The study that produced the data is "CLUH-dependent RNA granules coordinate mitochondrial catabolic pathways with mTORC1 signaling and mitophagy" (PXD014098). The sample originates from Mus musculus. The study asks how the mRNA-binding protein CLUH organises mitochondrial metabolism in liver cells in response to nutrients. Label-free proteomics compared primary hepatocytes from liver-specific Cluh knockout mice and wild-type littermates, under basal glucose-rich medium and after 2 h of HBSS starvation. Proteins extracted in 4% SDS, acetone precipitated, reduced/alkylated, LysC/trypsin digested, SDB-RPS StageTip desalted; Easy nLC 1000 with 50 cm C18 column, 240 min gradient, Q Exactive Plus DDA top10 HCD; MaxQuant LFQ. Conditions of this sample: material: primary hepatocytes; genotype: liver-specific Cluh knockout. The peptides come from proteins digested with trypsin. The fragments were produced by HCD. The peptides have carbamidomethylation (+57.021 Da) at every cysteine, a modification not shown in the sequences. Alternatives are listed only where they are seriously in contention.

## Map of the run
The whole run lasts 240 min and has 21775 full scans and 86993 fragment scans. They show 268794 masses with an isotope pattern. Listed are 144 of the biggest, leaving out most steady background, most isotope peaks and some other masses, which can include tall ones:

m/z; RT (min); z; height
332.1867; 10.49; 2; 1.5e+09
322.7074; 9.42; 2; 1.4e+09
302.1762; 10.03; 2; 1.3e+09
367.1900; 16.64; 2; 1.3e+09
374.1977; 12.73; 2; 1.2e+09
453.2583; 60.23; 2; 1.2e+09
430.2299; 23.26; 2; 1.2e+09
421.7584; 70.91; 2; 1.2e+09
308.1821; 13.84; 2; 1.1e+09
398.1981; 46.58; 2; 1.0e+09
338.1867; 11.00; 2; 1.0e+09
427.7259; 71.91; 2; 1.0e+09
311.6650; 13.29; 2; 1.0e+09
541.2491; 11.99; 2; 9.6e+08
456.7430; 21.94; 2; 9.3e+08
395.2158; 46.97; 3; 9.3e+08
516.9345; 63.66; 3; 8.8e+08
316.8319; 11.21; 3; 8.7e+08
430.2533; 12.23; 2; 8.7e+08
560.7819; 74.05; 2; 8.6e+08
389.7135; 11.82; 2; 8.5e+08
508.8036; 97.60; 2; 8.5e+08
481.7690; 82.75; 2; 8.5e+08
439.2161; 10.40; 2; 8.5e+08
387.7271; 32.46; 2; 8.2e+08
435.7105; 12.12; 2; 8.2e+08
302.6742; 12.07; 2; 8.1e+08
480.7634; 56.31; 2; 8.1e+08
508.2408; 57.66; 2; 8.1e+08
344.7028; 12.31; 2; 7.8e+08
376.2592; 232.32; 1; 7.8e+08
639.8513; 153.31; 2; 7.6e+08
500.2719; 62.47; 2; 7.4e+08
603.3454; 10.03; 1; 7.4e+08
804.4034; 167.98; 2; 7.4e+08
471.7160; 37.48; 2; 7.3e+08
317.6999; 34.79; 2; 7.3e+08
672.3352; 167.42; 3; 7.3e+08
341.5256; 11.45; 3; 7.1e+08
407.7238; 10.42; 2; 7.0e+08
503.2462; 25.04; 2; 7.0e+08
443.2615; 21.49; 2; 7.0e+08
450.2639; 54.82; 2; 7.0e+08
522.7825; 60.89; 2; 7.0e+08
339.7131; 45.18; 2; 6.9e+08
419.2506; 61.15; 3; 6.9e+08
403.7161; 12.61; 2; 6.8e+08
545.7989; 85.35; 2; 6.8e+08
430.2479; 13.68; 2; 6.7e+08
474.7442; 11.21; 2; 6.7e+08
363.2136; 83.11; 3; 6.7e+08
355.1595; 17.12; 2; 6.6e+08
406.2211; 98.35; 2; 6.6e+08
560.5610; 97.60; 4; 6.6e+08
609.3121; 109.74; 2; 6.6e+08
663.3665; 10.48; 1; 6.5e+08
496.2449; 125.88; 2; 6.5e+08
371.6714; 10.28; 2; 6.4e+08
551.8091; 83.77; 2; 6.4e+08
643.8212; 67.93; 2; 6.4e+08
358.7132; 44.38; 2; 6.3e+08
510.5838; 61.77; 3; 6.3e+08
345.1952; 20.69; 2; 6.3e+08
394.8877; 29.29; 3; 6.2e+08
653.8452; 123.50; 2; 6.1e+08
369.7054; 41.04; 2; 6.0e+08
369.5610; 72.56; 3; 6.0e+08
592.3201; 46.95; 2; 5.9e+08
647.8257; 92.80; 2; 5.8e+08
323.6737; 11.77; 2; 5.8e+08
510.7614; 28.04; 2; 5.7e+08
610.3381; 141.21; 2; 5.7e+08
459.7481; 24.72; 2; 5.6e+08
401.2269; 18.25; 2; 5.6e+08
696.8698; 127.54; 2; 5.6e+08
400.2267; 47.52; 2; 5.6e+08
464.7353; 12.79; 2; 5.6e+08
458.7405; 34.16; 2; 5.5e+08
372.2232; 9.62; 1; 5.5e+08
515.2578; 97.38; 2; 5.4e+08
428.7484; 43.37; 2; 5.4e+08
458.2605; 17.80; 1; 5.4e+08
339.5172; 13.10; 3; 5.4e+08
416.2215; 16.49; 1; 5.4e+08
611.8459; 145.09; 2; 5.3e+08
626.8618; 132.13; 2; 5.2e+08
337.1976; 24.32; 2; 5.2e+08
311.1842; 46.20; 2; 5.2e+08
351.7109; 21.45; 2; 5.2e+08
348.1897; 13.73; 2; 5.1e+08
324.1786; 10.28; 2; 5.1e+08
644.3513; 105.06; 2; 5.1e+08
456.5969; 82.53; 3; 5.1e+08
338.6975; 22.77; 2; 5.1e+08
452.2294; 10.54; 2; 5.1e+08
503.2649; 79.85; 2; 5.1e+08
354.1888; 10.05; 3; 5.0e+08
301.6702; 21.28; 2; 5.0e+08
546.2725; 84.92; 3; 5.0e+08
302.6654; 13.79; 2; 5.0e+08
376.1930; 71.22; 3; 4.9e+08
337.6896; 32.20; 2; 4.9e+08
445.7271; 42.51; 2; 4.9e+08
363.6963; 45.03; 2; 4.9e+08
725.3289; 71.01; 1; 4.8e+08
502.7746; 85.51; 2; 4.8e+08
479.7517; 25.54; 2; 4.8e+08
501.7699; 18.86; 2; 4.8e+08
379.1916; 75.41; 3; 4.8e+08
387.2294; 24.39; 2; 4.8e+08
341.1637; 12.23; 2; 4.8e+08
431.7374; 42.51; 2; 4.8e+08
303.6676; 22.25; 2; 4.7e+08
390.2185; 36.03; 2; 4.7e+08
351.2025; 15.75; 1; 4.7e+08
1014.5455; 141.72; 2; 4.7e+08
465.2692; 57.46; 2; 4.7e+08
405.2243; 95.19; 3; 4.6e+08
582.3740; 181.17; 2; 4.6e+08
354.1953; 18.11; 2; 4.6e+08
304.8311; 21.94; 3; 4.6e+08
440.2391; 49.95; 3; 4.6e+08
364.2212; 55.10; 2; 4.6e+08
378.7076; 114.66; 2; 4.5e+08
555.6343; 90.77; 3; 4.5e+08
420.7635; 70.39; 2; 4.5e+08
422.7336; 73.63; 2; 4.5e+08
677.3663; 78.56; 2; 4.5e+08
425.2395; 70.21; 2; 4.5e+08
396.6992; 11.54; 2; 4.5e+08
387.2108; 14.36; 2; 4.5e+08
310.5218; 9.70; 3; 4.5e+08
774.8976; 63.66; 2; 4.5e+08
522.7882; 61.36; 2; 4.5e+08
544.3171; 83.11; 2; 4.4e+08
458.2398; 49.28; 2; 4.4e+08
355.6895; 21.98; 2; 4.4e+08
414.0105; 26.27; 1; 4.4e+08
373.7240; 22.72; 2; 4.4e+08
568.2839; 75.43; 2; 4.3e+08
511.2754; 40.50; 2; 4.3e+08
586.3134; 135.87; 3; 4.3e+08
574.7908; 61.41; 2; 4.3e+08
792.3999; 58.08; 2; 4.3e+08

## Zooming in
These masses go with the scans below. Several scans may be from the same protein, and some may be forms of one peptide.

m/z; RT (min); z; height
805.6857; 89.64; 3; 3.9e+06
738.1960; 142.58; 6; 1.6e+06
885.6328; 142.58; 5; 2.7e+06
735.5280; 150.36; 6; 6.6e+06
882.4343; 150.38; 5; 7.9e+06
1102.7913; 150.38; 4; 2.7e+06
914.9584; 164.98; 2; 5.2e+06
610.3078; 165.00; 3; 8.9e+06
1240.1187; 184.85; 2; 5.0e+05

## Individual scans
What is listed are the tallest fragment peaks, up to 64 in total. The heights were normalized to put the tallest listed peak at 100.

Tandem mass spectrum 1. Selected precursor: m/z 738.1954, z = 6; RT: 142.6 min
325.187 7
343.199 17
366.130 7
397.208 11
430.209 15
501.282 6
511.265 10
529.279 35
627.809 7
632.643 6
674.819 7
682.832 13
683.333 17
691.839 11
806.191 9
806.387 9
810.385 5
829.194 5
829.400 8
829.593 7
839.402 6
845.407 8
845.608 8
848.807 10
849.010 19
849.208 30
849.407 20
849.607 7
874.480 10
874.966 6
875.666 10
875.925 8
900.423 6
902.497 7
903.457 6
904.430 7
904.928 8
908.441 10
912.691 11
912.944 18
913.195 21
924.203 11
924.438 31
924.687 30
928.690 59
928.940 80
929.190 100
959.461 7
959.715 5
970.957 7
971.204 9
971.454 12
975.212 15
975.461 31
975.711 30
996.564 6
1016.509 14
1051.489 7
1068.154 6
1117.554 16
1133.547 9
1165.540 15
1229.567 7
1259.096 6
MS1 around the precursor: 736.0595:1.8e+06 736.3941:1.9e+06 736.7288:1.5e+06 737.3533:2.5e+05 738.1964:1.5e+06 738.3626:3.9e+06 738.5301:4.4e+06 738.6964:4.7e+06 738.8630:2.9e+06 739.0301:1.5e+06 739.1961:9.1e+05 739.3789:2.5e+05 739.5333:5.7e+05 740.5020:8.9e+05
Hits:
- ALVDKWPDFNTVVVRPREQEM[Oxidation]GDDLDQHTNTYQIYSK, tentative, 60%
Source protein: Glycine N-acyltransferase-like protein (Gm4952, Q5FW57), if the peptide is right
Ions assigned: 397.208 = y3 | 627.809 = y10²⁺ | 682.832 = y11-H2O²⁺ | 683.333 = y11-NH3²⁺ | 691.839 = y11²⁺ | 908.441 = b8-NH3 | 1016.509 = y8 | 1117.554 = y9

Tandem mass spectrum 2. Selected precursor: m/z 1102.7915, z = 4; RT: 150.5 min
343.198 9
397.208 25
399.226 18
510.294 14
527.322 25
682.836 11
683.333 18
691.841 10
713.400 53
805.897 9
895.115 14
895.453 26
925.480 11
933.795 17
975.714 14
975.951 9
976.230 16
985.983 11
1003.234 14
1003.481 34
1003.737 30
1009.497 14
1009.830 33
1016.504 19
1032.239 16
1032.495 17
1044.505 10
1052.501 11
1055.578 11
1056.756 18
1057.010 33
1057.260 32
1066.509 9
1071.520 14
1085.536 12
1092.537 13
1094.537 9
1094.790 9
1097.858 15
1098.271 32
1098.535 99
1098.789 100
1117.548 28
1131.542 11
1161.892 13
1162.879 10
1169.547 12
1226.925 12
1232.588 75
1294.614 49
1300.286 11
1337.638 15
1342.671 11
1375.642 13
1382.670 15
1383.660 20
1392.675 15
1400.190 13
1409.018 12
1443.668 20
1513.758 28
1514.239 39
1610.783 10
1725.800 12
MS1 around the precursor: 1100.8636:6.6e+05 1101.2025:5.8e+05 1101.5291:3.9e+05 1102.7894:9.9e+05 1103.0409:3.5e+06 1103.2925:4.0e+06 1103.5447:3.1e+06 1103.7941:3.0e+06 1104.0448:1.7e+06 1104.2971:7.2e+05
Hits:
- ALVDKWPDFNTVVVRPREQEMGDDLDQHTNTYQIYSK, fairly confident, 90%
Source protein: Glycine N-acyltransferase-like protein (Gm4952, Q5FW57)
Ions assigned: 343.198 = internal VDK | 397.208 = y3 | 399.226 = b4 | 510.294 = y4 | 527.322 = b5 | 682.836 = y11-H2O²⁺ | 683.333 = y11-NH3²⁺ | 691.841 = y11²⁺ | 713.400 = b6 | 805.897 = y13²⁺ | 895.115 = b23³⁺ | 895.453 = b23³⁺ iso1 | 925.480 = b8 | 1009.497 = b26³⁺ | 1009.830 = b26³⁺ iso1 | 1016.504 = y8 | 1056.756 = y35⁴⁺ | 1057.010 = y35⁴⁺ iso1 | 1057.260 = y35⁴⁺ iso2 | 1097.858 = b28³⁺ | 1098.271 = precursor-H2O⁴⁺ | 1098.535 = precursor-NH3⁴⁺ | 1098.789 = precursor-NH3⁴⁺ iso1 | 1117.548 = y9 | 1131.542 = b29³⁺ | 1161.892 = y29³⁺ | 1169.547 = b30³⁺ | 1232.588 = y31³⁺ | 1294.614 = y32³⁺ | 1300.286 = b33³⁺ | 1375.642 = y34³⁺ | 1382.670 = y11 | 1513.758 = b26²⁺ | 1610.783 = y13 | 1725.800 = y14

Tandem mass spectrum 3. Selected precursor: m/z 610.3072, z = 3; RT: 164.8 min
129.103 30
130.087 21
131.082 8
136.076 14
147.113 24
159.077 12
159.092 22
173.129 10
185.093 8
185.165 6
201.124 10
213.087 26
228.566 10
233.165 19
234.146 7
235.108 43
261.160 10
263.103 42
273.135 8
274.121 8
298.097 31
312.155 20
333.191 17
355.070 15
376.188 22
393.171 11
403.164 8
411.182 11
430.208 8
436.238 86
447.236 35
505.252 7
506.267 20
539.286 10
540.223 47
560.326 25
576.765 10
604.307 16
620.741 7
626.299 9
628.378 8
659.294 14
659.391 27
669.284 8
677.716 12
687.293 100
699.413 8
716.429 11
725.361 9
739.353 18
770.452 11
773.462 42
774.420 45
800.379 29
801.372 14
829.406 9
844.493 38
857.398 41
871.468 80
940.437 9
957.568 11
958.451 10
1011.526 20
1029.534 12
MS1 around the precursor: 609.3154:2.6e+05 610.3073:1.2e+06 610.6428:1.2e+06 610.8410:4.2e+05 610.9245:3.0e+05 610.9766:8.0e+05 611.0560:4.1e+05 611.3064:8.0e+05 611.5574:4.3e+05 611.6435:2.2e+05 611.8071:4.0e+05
Hits:
- HCLEFLGTPDVINWK, confident, 99%
Source protein: Glycine N-acyltransferase-like protein (Gm4952, Q5FW57)
Ions assigned: 129.103 = y1-H2O | 130.087 = y1-NH3 | 131.082 = internal GT-CO | 147.113 = y1 | 159.077 = internal GT | 159.092 = imm W | 185.093 = internal PD-CO | 213.087 = internal PD | 233.165 = internal FL-CO | 261.160 = internal FL | 274.121 = internal CL | 298.097 = b2 | 312.155 = internal PDV | 333.191 = y2 | 393.171 = b3-H2O | 403.164 = internal CLE | 411.182 = b3 | 430.208 = y3-NH3 | 436.238 = y7²⁺ | 447.236 = y3 | 506.267 = y9-H2O²⁺ | 539.286 = internal PDVIN | 540.223 = b4 | 560.326 = y4 | 576.765 = b10-H2O²⁺ | 604.307 = precursor-H2O³⁺ | 626.299 = b11-H2O²⁺ | 659.294 = a5 | 659.391 = y5 | 669.284 = b5-H2O | 687.293 = b5 | 725.361 = internal PDVINW | 774.420 = y6 | 800.379 = b6 | 829.406 = a7 | 857.398 = b7 | 871.468 = y7 | 940.437 = b8-H2O | 958.451 = b8 | 1011.526 = y9-H2O | 1029.534 = y9

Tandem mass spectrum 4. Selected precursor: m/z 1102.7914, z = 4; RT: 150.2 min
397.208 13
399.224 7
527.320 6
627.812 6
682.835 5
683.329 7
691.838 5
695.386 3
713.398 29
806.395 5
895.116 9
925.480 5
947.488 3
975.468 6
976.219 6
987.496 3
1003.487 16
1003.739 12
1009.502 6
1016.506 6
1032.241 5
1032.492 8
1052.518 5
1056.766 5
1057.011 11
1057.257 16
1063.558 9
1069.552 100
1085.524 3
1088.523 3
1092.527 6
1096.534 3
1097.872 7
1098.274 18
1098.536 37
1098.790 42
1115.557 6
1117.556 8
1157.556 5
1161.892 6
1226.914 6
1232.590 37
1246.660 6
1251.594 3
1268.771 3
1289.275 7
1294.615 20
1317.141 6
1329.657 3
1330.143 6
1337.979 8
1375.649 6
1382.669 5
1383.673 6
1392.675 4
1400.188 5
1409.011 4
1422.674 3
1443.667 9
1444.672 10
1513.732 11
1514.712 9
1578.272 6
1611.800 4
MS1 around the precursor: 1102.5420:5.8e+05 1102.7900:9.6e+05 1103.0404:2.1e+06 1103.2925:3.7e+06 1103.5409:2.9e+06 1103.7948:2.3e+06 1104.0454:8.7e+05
The same precursor as scan 2 and at about the same time. The peaks in common include that scan's y9, y11, y11²⁺, y29³⁺, y31³⁺, y32³⁺, y34³⁺ and y35⁴⁺.
Hits:
- ALVDKWPDFNTVVVRPREQEMGDDLDQHTNTYQIYSK, fairly confident, 90%
Source protein: Glycine N-acyltransferase-like protein (Gm4952, Q5FW57)
Ions assigned: 397.208 = y3 | 399.224 = b4 | 527.320 = b5 | 627.812 = y10²⁺ | 682.835 = y11-H2O²⁺ | 683.329 = y11-NH3²⁺ | 691.838 = y11²⁺ | 695.386 = b6-H2O | 713.398 = b6 | 895.116 = b23³⁺ | 925.480 = b8 | 1009.502 = b26³⁺ | 1016.506 = y8 | 1056.766 = y35⁴⁺ | 1057.011 = y35⁴⁺ iso1 | 1057.257 = y35⁴⁺ iso2 | 1097.872 = b28³⁺ | 1098.274 = precursor-H2O⁴⁺ | 1098.536 = precursor-NH3⁴⁺ | 1098.790 = precursor-NH3⁴⁺ iso1 | 1117.556 = y9 | 1161.892 = y29³⁺ | 1232.590 = y31³⁺ | 1294.615 = y32³⁺ | 1337.979 = b34³⁺ | 1375.649 = y34³⁺ | 1382.669 = y11 | 1383.673 = y11 iso1 | 1513.732 = b26²⁺ | 1611.800 = y27²⁺

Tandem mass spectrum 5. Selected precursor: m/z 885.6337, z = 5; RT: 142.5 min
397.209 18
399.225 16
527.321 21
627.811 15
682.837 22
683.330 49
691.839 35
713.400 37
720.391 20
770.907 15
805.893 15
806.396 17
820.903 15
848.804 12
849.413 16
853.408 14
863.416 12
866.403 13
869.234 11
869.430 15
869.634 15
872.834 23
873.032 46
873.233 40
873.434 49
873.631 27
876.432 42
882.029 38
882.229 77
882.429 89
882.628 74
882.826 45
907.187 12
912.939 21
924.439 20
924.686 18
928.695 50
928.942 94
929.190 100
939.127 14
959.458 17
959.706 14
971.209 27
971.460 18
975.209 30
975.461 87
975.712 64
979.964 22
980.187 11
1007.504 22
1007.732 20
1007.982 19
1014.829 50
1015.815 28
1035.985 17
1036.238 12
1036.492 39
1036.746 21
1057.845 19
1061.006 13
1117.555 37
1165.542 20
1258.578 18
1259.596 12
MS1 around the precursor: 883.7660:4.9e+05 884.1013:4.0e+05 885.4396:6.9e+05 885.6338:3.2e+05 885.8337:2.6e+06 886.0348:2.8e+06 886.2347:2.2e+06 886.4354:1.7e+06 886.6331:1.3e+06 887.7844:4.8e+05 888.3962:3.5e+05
Relative to scan 2, the neutral mass is about 16.00 Da heavier. Shared peaks include scan 2's b4, b5, b6, y3, y9, y11²⁺ and y13²⁺. Shifted by that mass, divided by the ion's charge: scan 2's b26³⁺ to 1014.829.
Hits:
- ALVDKWPDFNTVVVRPREQEM[Oxidation]GDDLDQHTNTYQIYSK, fairly confident, 90%
Source protein: Glycine N-acyltransferase-like protein (Gm4952, Q5FW57)
Ions assigned: 397.209 = y3 | 399.225 = b4 | 527.321 = b5 | 627.811 = y10²⁺ | 682.837 = y11-H2O²⁺ | 683.330 = y11-NH3²⁺ | 691.839 = y11²⁺ | 713.400 = b6 | 805.893 = y13²⁺ | 806.396 = y13²⁺ iso1 | 848.804 = y35⁵⁺ | 863.416 = y14²⁺ | 872.834 = precursor-CH4SO⁵⁺ | 873.032 = precursor-CH4SO⁵⁺ iso1 | 873.233 = precursor-CH4SO⁵⁺ iso2 | 873.434 = precursor-CH4SO⁵⁺ iso3 | 882.029 = precursor-H2O⁵⁺ | 882.229 = precursor-NH3⁵⁺ | 882.429 = precursor-NH3⁵⁺ iso1 | 882.628 = precursor-NH3⁵⁺ iso2 | 882.826 = precursor-NH3⁵⁺ iso3 | 1014.829 = b26³⁺ | 1117.555 = y9

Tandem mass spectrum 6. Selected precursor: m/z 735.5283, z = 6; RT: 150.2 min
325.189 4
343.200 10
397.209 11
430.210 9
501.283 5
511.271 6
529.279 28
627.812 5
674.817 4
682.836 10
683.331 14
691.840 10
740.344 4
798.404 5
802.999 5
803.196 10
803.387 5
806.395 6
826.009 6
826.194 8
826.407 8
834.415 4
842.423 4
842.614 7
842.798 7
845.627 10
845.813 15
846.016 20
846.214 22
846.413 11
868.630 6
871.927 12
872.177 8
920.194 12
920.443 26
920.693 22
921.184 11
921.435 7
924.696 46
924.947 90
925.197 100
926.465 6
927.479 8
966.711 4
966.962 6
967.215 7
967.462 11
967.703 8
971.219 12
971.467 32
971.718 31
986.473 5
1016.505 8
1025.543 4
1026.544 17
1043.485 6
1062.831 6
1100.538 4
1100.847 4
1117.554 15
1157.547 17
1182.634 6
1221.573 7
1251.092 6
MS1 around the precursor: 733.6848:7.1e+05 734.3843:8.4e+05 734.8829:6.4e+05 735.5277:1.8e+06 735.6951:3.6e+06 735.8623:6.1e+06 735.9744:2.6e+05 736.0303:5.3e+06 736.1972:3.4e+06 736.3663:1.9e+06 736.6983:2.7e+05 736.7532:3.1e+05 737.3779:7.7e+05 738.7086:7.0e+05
Same neutral mass as scan 4, in a different charge state and at about the same time. Shared peaks include that scan's y3, y8, y9, y10²⁺ and y11²⁺.
Hits:
- ALVDKWPDFNTVVVRPREQEMGDDLDQHTNTYQIYSK, tentative, 60%
Source protein: Glycine N-acyltransferase-like protein (Gm4952, Q5FW57), if the peptide is right
Ions assigned: 397.209 = y3 | 627.812 = y10²⁺ | 682.836 = y11-H2O²⁺ | 683.331 = y11-NH3²⁺ | 691.840 = y11²⁺ | 740.344 = y12-H2O²⁺ | 1016.505 = y8 | 1117.554 = y9

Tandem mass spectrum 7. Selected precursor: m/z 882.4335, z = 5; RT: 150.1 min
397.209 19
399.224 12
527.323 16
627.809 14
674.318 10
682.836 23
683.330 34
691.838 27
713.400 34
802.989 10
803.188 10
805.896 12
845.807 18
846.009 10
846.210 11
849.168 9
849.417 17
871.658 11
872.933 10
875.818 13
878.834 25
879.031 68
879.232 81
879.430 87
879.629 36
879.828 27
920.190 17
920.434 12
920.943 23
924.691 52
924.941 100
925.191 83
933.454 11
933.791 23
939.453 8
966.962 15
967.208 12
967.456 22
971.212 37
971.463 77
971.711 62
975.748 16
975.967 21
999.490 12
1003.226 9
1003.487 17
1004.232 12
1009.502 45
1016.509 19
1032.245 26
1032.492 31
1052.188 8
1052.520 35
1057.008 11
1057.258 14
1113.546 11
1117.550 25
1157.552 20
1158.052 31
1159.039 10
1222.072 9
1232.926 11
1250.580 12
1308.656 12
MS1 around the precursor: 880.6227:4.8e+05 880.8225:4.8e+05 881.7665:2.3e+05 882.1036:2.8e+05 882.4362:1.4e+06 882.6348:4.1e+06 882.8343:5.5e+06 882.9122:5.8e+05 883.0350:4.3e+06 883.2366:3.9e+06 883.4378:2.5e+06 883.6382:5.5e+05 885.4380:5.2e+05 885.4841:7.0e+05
The same neutral mass as scan 4, in a different charge state and at about the same time. The peaks in common include that scan's b5, b6, b26³⁺, y3, y8, y9, y10²⁺ and y11²⁺.
Hits:
- ALVDKWPDFNTVVVRPREQEMGDDLDQHTNTYQIYSK, fairly confident, 90%
Source protein: Glycine N-acyltransferase-like protein (Gm4952, Q5FW57)
Ions assigned: 397.209 = y3 | 399.224 = b4 | 527.323 = b5 | 627.809 = y10²⁺ | 674.318 = internal PDFNTV | 682.836 = y11-H2O²⁺ | 683.330 = y11-NH3²⁺ | 691.838 = y11²⁺ | 713.400 = b6 | 805.896 = y13²⁺ | 878.834 = precursor-H2O⁵⁺ | 879.031 = precursor-NH3⁵⁺ | 879.232 = precursor-NH3⁵⁺ iso1 | 879.430 = precursor-NH3⁵⁺ iso2 | 879.629 = precursor-NH3⁵⁺ iso3 | 933.454 = b24³⁺ | 933.791 = b24³⁺ iso1 | 999.490 = y8-NH3 | 1009.502 = b26³⁺ | 1016.509 = y8 | 1052.188 = b27³⁺ | 1117.550 = y9

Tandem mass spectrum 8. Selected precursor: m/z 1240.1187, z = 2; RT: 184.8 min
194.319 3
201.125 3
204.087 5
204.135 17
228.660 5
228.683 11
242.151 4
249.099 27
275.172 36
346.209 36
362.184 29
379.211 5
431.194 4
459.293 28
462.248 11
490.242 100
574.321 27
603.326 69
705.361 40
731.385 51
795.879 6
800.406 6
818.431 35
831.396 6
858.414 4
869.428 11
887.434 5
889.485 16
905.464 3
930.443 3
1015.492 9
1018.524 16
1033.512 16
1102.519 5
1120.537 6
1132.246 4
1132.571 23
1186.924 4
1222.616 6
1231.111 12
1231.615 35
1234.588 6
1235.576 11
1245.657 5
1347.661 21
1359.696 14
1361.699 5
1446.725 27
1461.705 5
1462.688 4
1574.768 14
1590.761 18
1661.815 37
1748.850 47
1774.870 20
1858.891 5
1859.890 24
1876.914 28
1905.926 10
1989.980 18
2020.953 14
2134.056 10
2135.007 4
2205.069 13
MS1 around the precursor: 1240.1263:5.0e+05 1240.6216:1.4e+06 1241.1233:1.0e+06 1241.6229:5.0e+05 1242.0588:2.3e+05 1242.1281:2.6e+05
Hits:
- [Gln->pyro-Glu]-QHLQIQSSQSNLNEAIMDLAAGK, confident, 99%
Source protein: Glycine N-acyltransferase-like protein (Gm4952, Q5FW57)
Ions assigned: 204.135 = y2 | 242.151 = internal LQ | 249.099 = b2 | 275.172 = y3 | 346.209 = y4 | 362.184 = b3 | 379.211 = internal HLQ | 431.194 = internal AIMD | 459.293 = y5 | 462.248 = a4 | 490.242 = b4 | 574.321 = y6 | 603.326 = b5 | 705.361 = y7 | 731.385 = b6 | 795.879 = b14²⁺ | 800.406 = b7-H2O | 818.431 = b7 | 831.396 = b15²⁺ | 887.434 = b8-H2O | 889.485 = y9 | 905.464 = b8 | 930.443 = y18-NH3²⁺ | 1015.492 = b9-H2O | 1018.524 = y10 | 1033.512 = b9 | 1102.519 = b10-H2O | 1120.537 = b10 | 1132.571 = y11 | 1231.111 = precursor-H2O²⁺ | 1231.615 = precursor-NH3²⁺ | 1234.588 = b11 | 1245.657 = y12 | 1347.661 = b12 | 1359.696 = y13 | 1446.725 = y14 | 1461.705 = b13 | 1574.768 = y15 | 1590.761 = b14 | 1661.815 = b15 | 1748.850 = y17 | 1774.870 = b16 | 1858.891 = y18-H2O | 1859.890 = y18-NH3 | 1876.914 = y18 | 1905.926 = b17 | 1989.980 = y19 | 2020.953 = b18 | 2134.056 = b19 | 2205.069 = b20

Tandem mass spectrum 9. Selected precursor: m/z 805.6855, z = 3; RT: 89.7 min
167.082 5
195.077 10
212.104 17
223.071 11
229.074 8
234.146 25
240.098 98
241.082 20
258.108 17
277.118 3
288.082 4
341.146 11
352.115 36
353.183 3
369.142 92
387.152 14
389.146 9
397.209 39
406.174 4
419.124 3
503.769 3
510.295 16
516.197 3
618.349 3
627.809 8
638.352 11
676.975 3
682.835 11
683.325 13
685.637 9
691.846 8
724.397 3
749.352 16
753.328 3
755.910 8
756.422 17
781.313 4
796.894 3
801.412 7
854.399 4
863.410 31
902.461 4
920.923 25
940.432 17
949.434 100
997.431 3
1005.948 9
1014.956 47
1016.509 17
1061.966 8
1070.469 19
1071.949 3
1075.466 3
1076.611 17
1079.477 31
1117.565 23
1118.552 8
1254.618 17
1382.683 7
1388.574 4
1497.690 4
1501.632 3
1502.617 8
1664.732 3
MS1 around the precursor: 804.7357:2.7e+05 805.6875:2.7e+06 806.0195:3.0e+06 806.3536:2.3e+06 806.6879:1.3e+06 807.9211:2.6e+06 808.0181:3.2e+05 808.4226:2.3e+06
Compared with scan 7, this peptide measures about 1993.10 Da lighter. The peaks in common include scan 7's y3, y8, y9, y10²⁺ and y11²⁺.
Hits:
- EQEMGDDLDQHTNTYQIYSK, confident, 99%
Source protein: Glycine N-acyltransferase-like protein (Gm4952, Q5FW57)
Ions assigned: 234.146 = y2 | 240.098 = b2-H2O | 241.082 = b2-NH3 | 258.108 = b2 | 288.082 = internal GDD | 369.142 = b3-H2O | 387.152 = b3 | 397.209 = y3 | 419.124 = internal MGDD | 510.295 = y4 | 627.809 = y10²⁺ | 638.352 = y5 | 676.975 = y17³⁺ | 682.835 = y11-H2O²⁺ | 683.325 = y11-NH3²⁺ | 691.846 = y11²⁺ | 749.352 = y12²⁺ | 796.894 = y13-H2O²⁺ | 801.412 = y6 | 854.399 = y14-H2O²⁺ | 863.410 = y14²⁺ | 902.461 = y7 | 920.923 = y15²⁺ | 940.432 = y16-H2O²⁺ | 949.434 = y16²⁺ | 1005.948 = y17-H2O²⁺ | 1014.956 = y17²⁺ | 1016.509 = y8 | 1070.469 = y18-H2O²⁺ | 1079.477 = y18²⁺ | 1117.565 = y9 | 1254.618 = y10 | 1382.683 = y11 | 1497.690 = y12

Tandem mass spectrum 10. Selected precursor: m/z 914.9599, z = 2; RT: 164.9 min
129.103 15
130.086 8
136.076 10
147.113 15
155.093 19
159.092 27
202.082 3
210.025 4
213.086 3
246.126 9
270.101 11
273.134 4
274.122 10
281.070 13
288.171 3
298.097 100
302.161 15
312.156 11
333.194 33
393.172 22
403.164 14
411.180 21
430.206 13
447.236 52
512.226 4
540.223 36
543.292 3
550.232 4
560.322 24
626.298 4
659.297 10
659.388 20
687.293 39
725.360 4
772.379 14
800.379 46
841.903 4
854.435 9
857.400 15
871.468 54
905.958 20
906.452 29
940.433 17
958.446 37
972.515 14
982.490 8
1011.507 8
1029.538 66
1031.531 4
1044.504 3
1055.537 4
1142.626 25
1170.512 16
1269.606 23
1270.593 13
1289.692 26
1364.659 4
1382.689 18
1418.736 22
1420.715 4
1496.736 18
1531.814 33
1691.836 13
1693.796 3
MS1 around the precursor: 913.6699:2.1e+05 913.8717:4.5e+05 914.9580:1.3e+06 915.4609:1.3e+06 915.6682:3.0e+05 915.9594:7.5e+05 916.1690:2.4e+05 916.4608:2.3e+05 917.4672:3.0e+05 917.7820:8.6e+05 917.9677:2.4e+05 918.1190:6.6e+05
Same neutral mass as scan 3, in a different charge state and at about the same time. The peaks in common include that scan's b8, y1, y2, y3, y4, y5, y7 and y9.
Hits:
- HCLEFLGTPDVINWK, confident, 99%
Source protein: Glycine N-acyltransferase-like protein (Gm4952, Q5FW57)
Ions assigned: 129.103 = y1-H2O | 130.086 = y1-NH3 | 147.113 = y1 | 159.092 = imm W | 213.086 = internal PD | 246.126 = internal CL-CO | 270.101 = a2 | 274.122 = internal CL | 298.097 = b2 | 312.156 = internal PDV | 333.194 = y2 | 393.172 = b3-H2O | 403.164 = internal CLE | 411.180 = b3 | 430.206 = y3-NH3 | 447.236 = y3 | 512.226 = a4 | 540.223 = b4 | 543.292 = y4-NH3 | 550.232 = internal CLEF | 560.322 = y4 | 626.298 = b11-H2O²⁺ | 659.297 = a5 | 659.388 = y5 | 687.293 = b5 | 725.360 = internal PDVINW | 772.379 = a6 | 800.379 = b6 | 841.903 = b14²⁺ | 854.435 = y7-NH3 | 857.400 = b7 | 871.468 = y7 | 905.958 = precursor-H2O²⁺ | 906.452 = precursor-NH3²⁺ | 940.433 = b8-H2O | 958.446 = b8 | 972.515 = y8 | 1029.538 = y9 | 1142.626 = y10 | 1269.606 = b11 | 1289.692 = y11 | 1364.659 = b12-H2O | 1382.689 = b12 | 1418.736 = y12 | 1496.736 = b13 | 1531.814 = y13 | 1691.836 = y14

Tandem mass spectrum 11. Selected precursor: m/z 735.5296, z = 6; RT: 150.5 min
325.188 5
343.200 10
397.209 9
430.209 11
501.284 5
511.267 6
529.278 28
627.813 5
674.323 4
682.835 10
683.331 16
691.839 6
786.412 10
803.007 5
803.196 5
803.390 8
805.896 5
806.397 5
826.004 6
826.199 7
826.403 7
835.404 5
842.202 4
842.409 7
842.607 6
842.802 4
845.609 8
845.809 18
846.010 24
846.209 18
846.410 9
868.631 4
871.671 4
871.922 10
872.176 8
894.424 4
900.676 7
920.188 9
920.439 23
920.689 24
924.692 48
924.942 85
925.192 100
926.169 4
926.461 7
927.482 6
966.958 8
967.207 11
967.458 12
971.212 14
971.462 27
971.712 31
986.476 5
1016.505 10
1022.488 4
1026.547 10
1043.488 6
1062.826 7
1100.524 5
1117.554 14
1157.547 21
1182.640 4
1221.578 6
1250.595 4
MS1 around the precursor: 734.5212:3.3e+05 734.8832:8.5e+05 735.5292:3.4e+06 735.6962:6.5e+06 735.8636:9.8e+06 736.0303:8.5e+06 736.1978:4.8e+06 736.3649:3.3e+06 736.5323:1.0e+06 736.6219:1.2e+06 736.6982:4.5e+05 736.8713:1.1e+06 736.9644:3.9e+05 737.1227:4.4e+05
The same neutral mass as scan 4, at another charge and at about the same time. The peaks in common include scan 4's y3, y8, y9, y10²⁺ and y11²⁺.
Hits:
- ALVDKWPDFNTVVVRPREQEMGDDLDQHTNTYQIYSK, tentative, 60%
Source protein: Glycine N-acyltransferase-like protein (Gm4952, Q5FW57), if the peptide is right
Ions assigned: 397.209 = y3 | 627.813 = y10²⁺ | 682.835 = y11-H2O²⁺ | 683.331 = y11-NH3²⁺ | 691.839 = y11²⁺ | 805.896 = y13²⁺ | 806.397 = y13²⁺ iso1 | 1016.505 = y8 | 1100.524 = y9-NH3 | 1117.554 = y9

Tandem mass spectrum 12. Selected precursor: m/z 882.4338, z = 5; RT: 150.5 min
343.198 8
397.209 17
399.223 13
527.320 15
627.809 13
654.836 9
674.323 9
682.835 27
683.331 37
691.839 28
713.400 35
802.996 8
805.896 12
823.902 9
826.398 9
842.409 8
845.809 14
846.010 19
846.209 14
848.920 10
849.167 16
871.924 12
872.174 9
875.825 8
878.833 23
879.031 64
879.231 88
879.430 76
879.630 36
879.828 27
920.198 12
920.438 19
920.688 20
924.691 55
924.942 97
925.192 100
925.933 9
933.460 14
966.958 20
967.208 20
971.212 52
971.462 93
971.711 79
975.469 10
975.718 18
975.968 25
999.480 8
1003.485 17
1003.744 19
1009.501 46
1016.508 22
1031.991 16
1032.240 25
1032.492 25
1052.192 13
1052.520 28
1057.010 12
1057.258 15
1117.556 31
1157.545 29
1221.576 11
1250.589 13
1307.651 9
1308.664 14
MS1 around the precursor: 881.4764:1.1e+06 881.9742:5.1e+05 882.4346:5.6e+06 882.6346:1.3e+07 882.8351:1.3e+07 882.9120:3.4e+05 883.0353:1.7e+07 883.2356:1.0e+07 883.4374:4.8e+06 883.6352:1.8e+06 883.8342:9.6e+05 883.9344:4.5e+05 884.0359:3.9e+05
The same precursor as scan 7 and at about the same time. Shared peaks include that scan's b26³⁺, b27³⁺, y3, y8, y9, y10²⁺, y11²⁺ and y13²⁺.
Hits:
- ALVDKWPDFNTVVVRPREQEMGDDLDQHTNTYQIYSK, fairly confident, 90%
Source protein: Glycine N-acyltransferase-like protein (Gm4952, Q5FW57)
Ions assigned: 343.198 = internal VDK | 397.209 = y3 | 399.223 = b4 | 527.320 = b5 | 627.809 = y10²⁺ | 682.835 = y11-H2O²⁺ | 683.331 = y11-NH3²⁺ | 691.839 = y11²⁺ | 713.400 = b6 | 805.896 = y13²⁺ | 878.833 = precursor-H2O⁵⁺ | 879.031 = precursor-NH3⁵⁺ | 879.231 = precursor-NH3⁵⁺ iso1 | 879.430 = precursor-NH3⁵⁺ iso2 | 879.630 = precursor-NH3⁵⁺ iso3 | 933.460 = b24³⁺ | 999.480 = y8-NH3 | 1009.501 = b26³⁺ | 1016.508 = y8 | 1052.192 = b27³⁺ | 1052.520 = b27³⁺ iso1 | 1117.556 = y9

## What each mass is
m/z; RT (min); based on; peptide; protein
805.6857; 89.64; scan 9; EQEMGDDLDQHTNTYQIYSK; Gm4952
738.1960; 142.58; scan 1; ALVDKWPDFNTVVVRPREQEM[Oxidation]GDDLDQHTNTYQIYSK (uncertain); Gm4952, if the peptide is right
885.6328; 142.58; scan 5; ALVDKWPDFNTVVVRPREQEM[Oxidation]GDDLDQHTNTYQIYSK; Gm4952
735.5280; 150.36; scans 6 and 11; ALVDKWPDFNTVVVRPREQEMGDDLDQHTNTYQIYSK (uncertain); Gm4952, if the peptide is right
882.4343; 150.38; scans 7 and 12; ALVDKWPDFNTVVVRPREQEMGDDLDQHTNTYQIYSK; Gm4952
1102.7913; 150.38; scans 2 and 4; ALVDKWPDFNTVVVRPREQEMGDDLDQHTNTYQIYSK; Gm4952
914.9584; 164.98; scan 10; HCLEFLGTPDVINWK; Gm4952
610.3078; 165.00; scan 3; HCLEFLGTPDVINWK; Gm4952
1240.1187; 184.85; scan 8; [Gln->pyro-Glu]-QHLQIQSSQSNLNEAIMDLAAGK; Gm4952

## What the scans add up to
- Scans 2, 3, 4, 5, 7, 8, 9, 10 and 12: 4 peptides of Glycine N-acyltransferase-like protein (Gm4952, Q5FW57). These scans cover residues 44-80 and 84-121 of its 296 residues. Scans 1, 6 and 11 may belong here too.